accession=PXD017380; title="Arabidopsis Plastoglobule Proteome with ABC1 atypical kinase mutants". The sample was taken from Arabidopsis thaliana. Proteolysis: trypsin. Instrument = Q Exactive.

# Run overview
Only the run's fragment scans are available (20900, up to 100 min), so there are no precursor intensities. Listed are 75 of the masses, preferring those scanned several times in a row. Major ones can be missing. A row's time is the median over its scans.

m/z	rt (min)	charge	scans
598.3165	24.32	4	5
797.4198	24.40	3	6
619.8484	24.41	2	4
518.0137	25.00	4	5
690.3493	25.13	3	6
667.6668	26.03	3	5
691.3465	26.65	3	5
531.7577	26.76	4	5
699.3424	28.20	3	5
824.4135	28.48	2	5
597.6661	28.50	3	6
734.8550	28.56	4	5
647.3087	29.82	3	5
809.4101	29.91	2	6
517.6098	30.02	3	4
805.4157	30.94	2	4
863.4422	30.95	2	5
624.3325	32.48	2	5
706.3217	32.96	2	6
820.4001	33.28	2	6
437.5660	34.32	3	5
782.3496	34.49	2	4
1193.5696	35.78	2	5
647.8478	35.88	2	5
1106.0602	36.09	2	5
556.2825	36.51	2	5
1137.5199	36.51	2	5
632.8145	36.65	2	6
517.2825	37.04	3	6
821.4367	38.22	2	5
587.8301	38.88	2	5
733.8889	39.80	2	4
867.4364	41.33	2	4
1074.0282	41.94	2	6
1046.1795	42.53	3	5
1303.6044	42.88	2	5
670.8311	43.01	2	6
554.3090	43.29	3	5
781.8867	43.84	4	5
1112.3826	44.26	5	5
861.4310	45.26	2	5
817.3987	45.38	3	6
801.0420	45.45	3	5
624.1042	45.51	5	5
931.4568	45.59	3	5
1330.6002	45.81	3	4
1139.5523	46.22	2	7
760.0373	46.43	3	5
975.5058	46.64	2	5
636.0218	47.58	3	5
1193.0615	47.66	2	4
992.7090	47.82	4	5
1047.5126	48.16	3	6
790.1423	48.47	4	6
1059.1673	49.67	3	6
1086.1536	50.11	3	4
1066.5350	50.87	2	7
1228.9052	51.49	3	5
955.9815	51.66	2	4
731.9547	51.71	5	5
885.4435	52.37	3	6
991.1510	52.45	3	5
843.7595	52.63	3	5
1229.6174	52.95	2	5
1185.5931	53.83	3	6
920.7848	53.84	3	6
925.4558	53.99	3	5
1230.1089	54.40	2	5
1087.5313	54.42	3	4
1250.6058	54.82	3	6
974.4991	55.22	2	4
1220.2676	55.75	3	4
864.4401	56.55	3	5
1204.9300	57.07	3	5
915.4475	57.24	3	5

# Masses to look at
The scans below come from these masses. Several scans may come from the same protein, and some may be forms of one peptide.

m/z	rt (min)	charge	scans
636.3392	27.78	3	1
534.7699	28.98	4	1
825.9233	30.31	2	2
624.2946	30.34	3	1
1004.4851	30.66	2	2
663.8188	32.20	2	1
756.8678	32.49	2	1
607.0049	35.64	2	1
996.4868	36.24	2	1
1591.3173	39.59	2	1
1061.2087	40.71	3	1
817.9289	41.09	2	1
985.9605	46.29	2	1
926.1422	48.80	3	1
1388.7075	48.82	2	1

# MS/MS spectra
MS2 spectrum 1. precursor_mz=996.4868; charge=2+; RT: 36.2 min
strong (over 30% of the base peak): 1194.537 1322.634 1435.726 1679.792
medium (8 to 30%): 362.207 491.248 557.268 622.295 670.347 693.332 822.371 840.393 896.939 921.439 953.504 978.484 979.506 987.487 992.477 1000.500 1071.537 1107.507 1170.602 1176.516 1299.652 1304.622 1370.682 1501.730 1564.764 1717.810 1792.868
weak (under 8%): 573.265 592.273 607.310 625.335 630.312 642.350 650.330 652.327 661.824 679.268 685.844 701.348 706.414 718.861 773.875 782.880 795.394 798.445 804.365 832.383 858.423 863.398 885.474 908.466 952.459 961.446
Call: AQLDELKSDAVEAMESQK
Reliability: 0.99
From: Probable ATP synthase 24 kDa subunit, mitochondrial (At2g21870, Q9SJ12)
Peak assignments:
- y3, 362.207
- y4, 491.248
- b5, 557.268
- y5, 622.295
- a6, 642.350
- b12 2+, 650.330
- b6-H2O, 652.327
- y12 2+, 661.824
- b6, 670.347
- b13 2+, 685.844
- y6, 693.332
- y14-H2O 2+, 773.875
- y14 2+, 782.880
- b7, 798.445
- y7-H2O, 804.365
- y7, 822.371
- y15 2+, 840.393
- b8, 885.474
- y16 2+, 896.939
- y8, 921.439
- y17-NH3 2+, 952.459
- p-H2O 2+, 987.487
- y9, 992.477
- b9, 1000.500
- b10, 1071.537
- y10, 1107.507
- b11, 1170.602
- y11-H2O, 1176.516
- y11, 1194.537
- b12, 1299.652
- y12-H2O, 1304.622
- y12, 1322.634
- b13, 1370.682
- y13, 1435.726
- b14, 1501.730
- y14, 1564.764
- y15, 1679.792
- b16, 1717.810
- y16, 1792.868

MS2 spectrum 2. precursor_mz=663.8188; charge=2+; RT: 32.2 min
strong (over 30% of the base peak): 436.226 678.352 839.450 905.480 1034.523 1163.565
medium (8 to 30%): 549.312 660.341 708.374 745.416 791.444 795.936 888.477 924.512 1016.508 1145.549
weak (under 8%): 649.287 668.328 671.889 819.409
Call: YEENLELSMAK
Reliability: 0.99
From: Probable ATP synthase 24 kDa subunit, mitochondrial (At2g21870, Q9SJ12)
Peak assignments:
- y4, 436.226
- y5, 549.312
- b5, 649.287
- y6-H2O, 660.341
- y6, 678.352
- y7, 791.444
- y8, 905.480
- y9-H2O, 1016.508
- y9, 1034.523
- y10-H2O, 1145.549
- y10, 1163.565

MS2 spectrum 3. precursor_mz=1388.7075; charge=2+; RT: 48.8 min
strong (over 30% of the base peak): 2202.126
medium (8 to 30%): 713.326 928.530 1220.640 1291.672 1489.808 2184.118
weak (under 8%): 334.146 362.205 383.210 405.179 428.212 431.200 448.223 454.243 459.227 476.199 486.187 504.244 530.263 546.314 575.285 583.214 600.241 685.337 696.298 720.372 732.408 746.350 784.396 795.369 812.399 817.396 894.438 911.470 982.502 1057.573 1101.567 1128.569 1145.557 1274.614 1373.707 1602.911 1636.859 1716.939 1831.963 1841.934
Call: AFADAVPSWDNIVVAYEPVWAIGTGK
Reliability: 0.99
From: Triosephosphate isomerase, chloroplastic (TIM, Q9SKP6)
Peak assignments:
- y4, 362.205
- int PVW, 383.210
- b4, 405.179
- b6, 575.285
- int PSWDN, 600.241
- int PSWDNI, 713.326
- y7, 732.408
- y9, 928.530
- y10, 1057.573
- y20 2+, 1101.567
- y11, 1220.640
- y12, 1291.672
- y13-NH3, 1373.707
- y14, 1489.808
- y16, 1716.939
- y17, 1831.963
- y20-H2O, 2184.118
- y20, 2202.126

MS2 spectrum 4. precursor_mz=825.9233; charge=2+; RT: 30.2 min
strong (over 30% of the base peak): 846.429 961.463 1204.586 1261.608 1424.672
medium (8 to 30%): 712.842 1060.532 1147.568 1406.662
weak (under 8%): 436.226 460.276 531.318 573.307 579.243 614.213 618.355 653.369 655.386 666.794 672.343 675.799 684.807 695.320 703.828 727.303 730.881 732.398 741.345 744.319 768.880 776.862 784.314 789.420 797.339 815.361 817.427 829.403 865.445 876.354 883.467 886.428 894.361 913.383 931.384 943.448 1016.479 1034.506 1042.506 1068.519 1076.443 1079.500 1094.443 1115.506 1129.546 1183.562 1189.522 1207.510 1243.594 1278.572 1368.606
Call: IIYGGSVN[Deamidated]GGNSAELAK
Reliability: 0.99
From: Triosephosphate isomerase, chloroplastic (TIM, Q9SKP6)
Peak assignments:
- y4, 460.276
- y5, 531.318
- b6-H2O, 573.307
- y6, 618.355
- y15-H2O 2+, 703.828
- y15 2+, 712.842
- y7, 732.398
- y8, 789.420
- y9-NH3, 829.403
- y9, 846.429
- y10-H2O, 943.448
- y10, 961.463
- b11-NH3, 1016.479
- y11-H2O, 1042.506
- y11, 1060.532
- y12-H2O, 1129.546
- y12, 1147.568
- y13, 1204.586
- y14-H2O, 1243.594
- y14, 1261.608
- y15-H2O, 1406.662
- y15, 1424.672

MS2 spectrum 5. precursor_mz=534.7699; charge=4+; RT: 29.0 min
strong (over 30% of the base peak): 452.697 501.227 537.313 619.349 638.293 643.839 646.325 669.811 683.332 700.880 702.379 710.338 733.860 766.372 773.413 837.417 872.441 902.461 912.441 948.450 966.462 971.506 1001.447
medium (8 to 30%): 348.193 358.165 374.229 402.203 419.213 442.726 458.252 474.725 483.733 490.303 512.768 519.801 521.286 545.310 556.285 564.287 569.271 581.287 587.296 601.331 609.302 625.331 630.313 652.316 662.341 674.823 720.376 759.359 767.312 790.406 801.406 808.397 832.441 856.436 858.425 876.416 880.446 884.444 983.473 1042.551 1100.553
Relative to scan 1, the neutral mass is about 144.09 Da heavier. Shifted by that mass, divided by the ion's charge: that scan's y5 to 766.372 (y6 here), y6 to 837.417 (y7 here), y7 to 966.462 (y8 here), y12 2+ to 733.860 (y13 2+ here), y15 2+ to 912.441 (y16 2+ here).
Call: AQLDELKSDAVEAM[Oxidation]ESQKK
Reliability: 0.99
From: Probable ATP synthase 24 kDa subunit, mitochondrial (At2g21870, Q9SJ12)
Peak assignments:
- int LDE, 358.165
- int KSDA, 402.203
- y7 2+, 419.213
- y8-H2O 2+, 474.725
- y8 2+, 483.733
- y4, 490.303
- y5-H2O, 601.331
- y5, 619.349
- y17 3+, 646.325
- y12 2+, 669.811
- y6-CH4SO, 702.379
- y13 2+, 733.860
- b14 2+, 759.359
- y6, 766.372
- y7-CH4SO, 773.413
- y14 2+, 790.406
- y7, 837.417
- y16-CH4SO 2+, 880.446
- y8-CH4SO, 902.461
- y16 2+, 912.441
- y8-H2O, 948.450
- y8, 966.462
- b9-NH3, 983.473

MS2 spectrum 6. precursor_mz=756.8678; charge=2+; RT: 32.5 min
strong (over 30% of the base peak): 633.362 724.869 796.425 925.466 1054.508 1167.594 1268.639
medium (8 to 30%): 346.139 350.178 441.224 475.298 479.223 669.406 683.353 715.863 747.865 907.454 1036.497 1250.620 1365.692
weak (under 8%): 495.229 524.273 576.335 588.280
Call: M[Oxidation]PTLEEYGTNLTK
Reliability: 0.99
From: Chaperone protein ClpC1, chloroplastic (CLPC1, Q9FI56) (or a close relative)
Peak assignments:
- b3, 346.139
- b4-H2O, 441.224
- b5-CH4SO, 524.273
- y5, 576.335
- b5, 588.280
- y6, 633.362
- y12 2+, 683.353
- p-CH4SO 2+, 724.869
- p-H2O 2+, 747.865
- y7, 796.425
- y8-H2O, 907.454
- y8, 925.466
- y9-H2O, 1036.497
- y9, 1054.508
- y10, 1167.594
- y11-H2O, 1250.620
- y11, 1268.639
- y12, 1365.692

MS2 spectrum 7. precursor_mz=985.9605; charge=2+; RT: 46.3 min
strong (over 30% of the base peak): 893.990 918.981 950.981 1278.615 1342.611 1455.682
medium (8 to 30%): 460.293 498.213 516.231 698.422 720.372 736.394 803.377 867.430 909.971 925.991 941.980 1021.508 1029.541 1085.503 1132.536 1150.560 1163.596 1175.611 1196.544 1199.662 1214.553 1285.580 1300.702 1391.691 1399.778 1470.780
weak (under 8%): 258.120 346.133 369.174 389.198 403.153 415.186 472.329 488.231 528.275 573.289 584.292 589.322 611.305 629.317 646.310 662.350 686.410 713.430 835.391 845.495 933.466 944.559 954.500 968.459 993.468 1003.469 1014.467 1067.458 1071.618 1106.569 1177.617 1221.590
Call: GLTDELGAEAM[Oxidation]MFEALEK
Reliability: 0.95
From: Probable ATP synthase 24 kDa subunit, mitochondrial (At2g21870, Q9SJ12)
Peak assignments:
- b4-H2O, 369.174
- int DELG, 415.186
- b5, 516.231
- y5, 589.322
- b6-H2O, 611.305
- b6, 629.317
- y6, 736.394
- y7, 867.430
- y8, 1014.467
- y9-CH4SO, 1021.508
- y9, 1085.503
- y10-H2O, 1196.544
- y10, 1214.553
- y11-CH4SO, 1221.590
- y12-CH4SO, 1278.615
- y11, 1285.580
- y12, 1342.611
- y13-CH4SO, 1391.691
- y13, 1455.682

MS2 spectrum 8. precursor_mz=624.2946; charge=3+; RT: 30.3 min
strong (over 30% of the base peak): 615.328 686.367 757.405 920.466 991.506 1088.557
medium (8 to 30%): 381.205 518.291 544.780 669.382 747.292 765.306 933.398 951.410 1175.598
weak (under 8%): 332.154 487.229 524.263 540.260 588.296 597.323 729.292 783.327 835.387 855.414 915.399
Call: TTGFDSSSPAYAAPHFSK
Reliability: 0.90
From: F12K11.19 (Q9SHJ1)
Peak assignments:
- y10 2+, 544.780
- y11 2+, 588.296
- y5-H2O, 597.323
- y5, 615.328
- y6, 686.367
- y7, 757.405
- b8-H2O, 765.306
- b8, 783.327
- y8, 920.466
- b10-H2O, 933.398
- b10, 951.410
- y9, 991.506
- y10, 1088.557
- y11, 1175.598

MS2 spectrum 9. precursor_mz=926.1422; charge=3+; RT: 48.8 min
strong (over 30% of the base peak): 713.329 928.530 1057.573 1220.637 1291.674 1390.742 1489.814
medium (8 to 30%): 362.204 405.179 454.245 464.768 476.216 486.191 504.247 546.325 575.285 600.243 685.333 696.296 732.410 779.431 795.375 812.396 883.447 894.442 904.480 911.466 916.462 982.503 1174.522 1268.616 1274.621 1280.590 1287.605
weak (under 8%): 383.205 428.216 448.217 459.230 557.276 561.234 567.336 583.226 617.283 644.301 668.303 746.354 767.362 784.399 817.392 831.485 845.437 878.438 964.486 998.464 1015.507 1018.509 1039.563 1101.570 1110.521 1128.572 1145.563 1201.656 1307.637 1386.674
Same neutral mass as scan 3, at another charge and at about the same time. The peaks in common include that scan's y4, y7, y9, y10, y11, y12, y14 and y20 2+.
Call: AFADAVPSWDNIVVAYEPVWAIGTGK
Reliability: 0.99
From: Triosephosphate isomerase, chloroplastic (TIM, Q9SKP6)
Peak assignments:
- y4, 362.204
- b4, 405.179
- int PVWA, 454.245
- y9 2+, 464.768
- b5, 476.216
- y6, 546.325
- b6-H2O, 557.276
- int PVWAI, 567.336
- b6, 575.285
- int PSWDN, 600.243
- int PSWDNI, 713.329
- y7, 732.410
- y9, 928.530
- y10-H2O, 1039.563
- y10, 1057.573
- y20 2+, 1101.570
- b11, 1174.522
- y11, 1220.637
- b12, 1287.605
- y12, 1291.674
- b13, 1386.674
- y13, 1390.742
- y14, 1489.814

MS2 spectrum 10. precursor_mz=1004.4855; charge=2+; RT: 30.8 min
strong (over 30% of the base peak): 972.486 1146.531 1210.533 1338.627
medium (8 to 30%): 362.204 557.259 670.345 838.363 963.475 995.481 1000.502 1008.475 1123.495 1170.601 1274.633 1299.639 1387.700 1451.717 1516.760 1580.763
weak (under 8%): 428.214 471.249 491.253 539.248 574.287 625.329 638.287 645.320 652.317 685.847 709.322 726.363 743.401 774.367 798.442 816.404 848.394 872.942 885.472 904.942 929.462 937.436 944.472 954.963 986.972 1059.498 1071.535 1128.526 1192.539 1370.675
Compared with scan 1, this peptide measures about 16.00 Da heavier. Recurring here: that scan's b9, b10, b11, b12, b13, b13 2+, y3 and y4. Moved by the same mass: scan 1's y5 to 638.287, y6 to 709.322, y7 to 838.363, y8 to 937.436, y9 to 1008.475.
Call: AQLDELKSDAVEAM[Oxidation]ESQK
Reliability: 0.99
From: Probable ATP synthase 24 kDa subunit, mitochondrial (At2g21870, Q9SJ12)
Peak assignments:
- y3, 362.204
- b4, 428.214
- int LDEL, 471.249
- y4, 491.253
- b5-H2O, 539.248
- b5, 557.259
- y5-CH4SO, 574.287
- y5, 638.287
- y6-CH4SO, 645.320
- b6, 670.345
- b13 2+, 685.847
- y6, 709.322
- y13 2+, 726.363
- y7-CH4SO, 774.367
- b7, 798.442
- y7, 838.363
- y15 2+, 848.394
- y16-CH4SO 2+, 872.942
- b8, 885.472
- y16 2+, 904.942
- y8, 937.436
- y9-CH4SO, 944.472
- p-CH4SO 2+, 972.486
- p-H2O 2+, 995.481
- b9, 1000.502
- y9, 1008.475
- y10-CH4SO, 1059.498
- b10, 1071.535
- y10, 1123.495
- y11-CH4SO, 1146.531
- b11, 1170.601
- y11-H2O, 1192.539
- y11, 1210.533
- y12-CH4SO, 1274.633
- b12, 1299.639
- y12, 1338.627
- b13, 1370.675
- y13, 1451.717
- y14-CH4SO, 1516.760
- y14, 1580.763

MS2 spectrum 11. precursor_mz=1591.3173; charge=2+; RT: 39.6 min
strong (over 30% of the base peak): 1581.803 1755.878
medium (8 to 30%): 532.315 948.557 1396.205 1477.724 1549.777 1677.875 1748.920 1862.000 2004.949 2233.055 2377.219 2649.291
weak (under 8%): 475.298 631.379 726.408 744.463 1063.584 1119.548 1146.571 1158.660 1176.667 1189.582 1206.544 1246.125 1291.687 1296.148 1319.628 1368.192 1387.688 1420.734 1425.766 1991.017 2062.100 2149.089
Call: IIYGGSVNGGNSAELAKEEDIDGFLVGGASLK with an M+1 precursor
Reliability: 0.99
From: Triosephosphate isomerase, chloroplastic (TIM, Q9SKP6)
Peak assignments:
- y6, 532.315
- y7, 631.379
- y8, 744.463
- y10, 948.557
- y11, 1063.584
- b12, 1119.548
- y12-H2O, 1158.660
- y12, 1176.667
- y25 2+, 1246.125
- y13, 1291.687
- b14, 1319.628
- y29-NH3 2+, 1387.688
- y29 2+, 1396.205
- y14, 1420.734
- y30 2+, 1477.724
- y15, 1549.777
- p-H2O 2+, 1581.803
- y16, 1677.875
- y17, 1748.920
- y18, 1862.000
- y19, 1991.017
- b20, 2004.949
- y20, 2062.100
- y21, 2149.089
- b22, 2233.055
- y24, 2377.219
- b26, 2649.291

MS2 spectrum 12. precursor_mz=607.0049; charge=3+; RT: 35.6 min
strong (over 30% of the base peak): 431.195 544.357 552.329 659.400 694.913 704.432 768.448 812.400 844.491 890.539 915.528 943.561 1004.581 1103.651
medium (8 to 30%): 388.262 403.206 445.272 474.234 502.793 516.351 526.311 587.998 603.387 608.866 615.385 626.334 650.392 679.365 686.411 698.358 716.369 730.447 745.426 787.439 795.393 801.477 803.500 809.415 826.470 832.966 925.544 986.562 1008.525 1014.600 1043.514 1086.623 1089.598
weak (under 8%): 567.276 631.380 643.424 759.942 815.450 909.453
Call: GPEFATIVNSVTSKKVAA
Reliability: 0.99
From: Triosephosphate isomerase, chloroplastic (TIM, Q9SKP6)
Peak assignments:
- y4, 388.262
- b4, 431.195
- y10 2+, 502.793
- y5, 516.351
- y11 2+, 552.329
- y17 3+, 587.998
- y6, 603.387
- y12 2+, 608.866
- y13-H2O 2+, 650.392
- y13 2+, 659.400
- y7-H2O, 686.411
- y14 2+, 694.913
- b7-H2O, 698.358
- y7, 704.432
- b7, 716.369
- y15-NH3 2+, 759.942
- y15 2+, 768.448
- a8, 787.439
- y8, 803.500
- b8, 815.450
- y16 2+, 832.966
- y9, 890.539
- y10-H2O, 986.562
- y10, 1004.581
- y11-NH3, 1086.623
- y11, 1103.651

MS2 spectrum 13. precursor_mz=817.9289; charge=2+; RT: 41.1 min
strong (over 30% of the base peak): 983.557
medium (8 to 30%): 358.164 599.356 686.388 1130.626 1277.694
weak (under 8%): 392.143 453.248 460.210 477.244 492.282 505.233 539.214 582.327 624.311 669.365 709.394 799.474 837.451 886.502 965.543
Call: EDIFFPSLSPNLQK
Reliability: 0.99
From: F12K11.19 (Q9SHJ1)
Peak assignments:
- b3, 358.164
- int PNLQ, 453.248
- y9 2+, 492.282
- b4, 505.233
- y5-NH3, 582.327
- y5, 599.356
- y6-NH3, 669.365
- y6, 686.388
- y7, 799.474
- y8, 886.502
- y9-H2O, 965.543
- y9, 983.557
- y10, 1130.626
- y11, 1277.694

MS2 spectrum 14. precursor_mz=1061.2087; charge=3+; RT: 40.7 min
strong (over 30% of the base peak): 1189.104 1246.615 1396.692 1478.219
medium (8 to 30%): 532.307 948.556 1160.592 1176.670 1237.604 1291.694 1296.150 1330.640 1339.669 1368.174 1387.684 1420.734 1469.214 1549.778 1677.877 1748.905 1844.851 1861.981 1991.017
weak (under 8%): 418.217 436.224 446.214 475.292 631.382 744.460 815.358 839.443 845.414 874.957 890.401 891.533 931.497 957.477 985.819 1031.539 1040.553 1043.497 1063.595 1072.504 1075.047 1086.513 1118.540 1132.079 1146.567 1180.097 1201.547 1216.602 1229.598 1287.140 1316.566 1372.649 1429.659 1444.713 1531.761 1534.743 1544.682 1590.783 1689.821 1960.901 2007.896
Call: IIYGGSVN[Deamidated]GGNSAELAKEEDIDGFLVGGASLK
Reliability: 0.99
From: Triosephosphate isomerase, chloroplastic (TIM, Q9SKP6)
Peak assignments:
- y5, 475.292
- y6, 532.307
- y7, 631.382
- y8, 744.460
- y16 2+, 839.443
- b9-NH3, 845.414
- y17 2+, 874.957
- y9, 891.533
- y18 2+, 931.497
- y10, 948.556
- y30 3+, 985.819
- y20 2+, 1031.539
- y11, 1063.595
- y21 2+, 1075.047
- y22 2+, 1132.079
- y23 2+, 1160.592
- y12, 1176.670
- y24-H2O 2+, 1180.097
- y24 2+, 1189.104
- y25-H2O 2+, 1237.604
- y25 2+, 1246.615
- y26-H2O 2+, 1287.140
- y13, 1291.694
- y26 2+, 1296.150
- y27-H2O 2+, 1330.640
- y27 2+, 1339.669
- y28 2+, 1368.174
- y29-H2O 2+, 1387.684
- y29 2+, 1396.692
- y14, 1420.734
- y30-H2O 2+, 1469.214
- y30 2+, 1478.219
- y15-H2O, 1531.761
- y31 2+, 1534.743
- y15, 1549.778
- y16, 1677.877
- y17, 1748.905
- y18, 1861.981
- y19, 1991.017

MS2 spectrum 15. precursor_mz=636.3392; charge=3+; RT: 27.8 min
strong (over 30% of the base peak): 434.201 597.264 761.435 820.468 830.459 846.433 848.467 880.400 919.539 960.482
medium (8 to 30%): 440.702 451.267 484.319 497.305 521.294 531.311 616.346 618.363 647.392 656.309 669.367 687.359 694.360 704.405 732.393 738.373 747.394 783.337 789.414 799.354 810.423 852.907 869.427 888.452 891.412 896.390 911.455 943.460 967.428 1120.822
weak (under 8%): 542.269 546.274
Against scan 4, this peptide measures about 256.16 Da heavier. The peaks in common include scan 4's y5, y7, y8 and y9.
Call: TRIIYGGSVNGGNSAELAK
Reliability: 0.99
From: Triosephosphate isomerase, chloroplastic (TIM, Q9SKP6)
Peak assignments:
- b4, 484.319
- y5, 531.311
- b5, 647.392
- b6, 704.405
- y7, 732.393
- b7, 761.435
- y8, 789.414
- a8, 820.468
- b8-H2O, 830.459
- y9, 846.433
- b8, 848.467
- y10-NH3, 943.460
- y10, 960.482

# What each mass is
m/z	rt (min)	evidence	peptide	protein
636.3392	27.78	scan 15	TRIIYGGSVNGGNSAELAK	TIM
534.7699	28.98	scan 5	AQLDELKSDAVEAM[Oxidation]ESQKK	At2g21870
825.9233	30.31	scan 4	IIYGGSVN[Deamidated]GGNSAELAK	TIM
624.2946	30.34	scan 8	TTGFDSSSPAYAAPHFSK	F12K11.19 (Q9SHJ1)
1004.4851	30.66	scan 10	AQLDELKSDAVEAM[Oxidation]ESQK	At2g21870
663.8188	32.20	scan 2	YEENLELSMAK	At2g21870
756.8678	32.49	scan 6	M[Oxidation]PTLEEYGTNLTK	CLPC1 (or a close relative)
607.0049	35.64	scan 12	GPEFATIVNSVTSKKVAA	TIM
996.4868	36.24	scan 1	AQLDELKSDAVEAMESQK	At2g21870
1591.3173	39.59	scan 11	IIYGGSVNGGNSAELAKEEDIDGFLVGGASLK with an M+1 precursor	TIM
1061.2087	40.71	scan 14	IIYGGSVN[Deamidated]GGNSAELAKEEDIDGFLVGGASLK	TIM
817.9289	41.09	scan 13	EDIFFPSLSPNLQK	F12K11.19 (Q9SHJ1)
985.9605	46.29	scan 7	GLTDELGAEAM[Oxidation]MFEALEK	At2g21870
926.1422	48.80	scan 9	AFADAVPSWDNIVVAYEPVWAIGTGK	TIM
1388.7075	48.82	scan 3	AFADAVPSWDNIVVAYEPVWAIGTGK	TIM

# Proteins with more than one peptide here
- Scans 1, 2, 5, 7 and 10: 4 peptides of Probable ATP synthase 24 kDa subunit, mitochondrial (At2g21870, Q9SJ12). These scans cover residues 132-149 and 190-219 of its 240 residues.
- Scans 3, 4, 9, 11, 12, 14 and 15: 5 peptides of Triosephosphate isomerase, chloroplastic (TIM, Q9SKP6). These scans cover residues 209-234 and 264-315 of its 315 residues.
- Scans 8 and 13: 2 peptides of F12K11.19 (Q9SHJ1). These scans cover residues 159-176 and 180-193 of its 300 residues.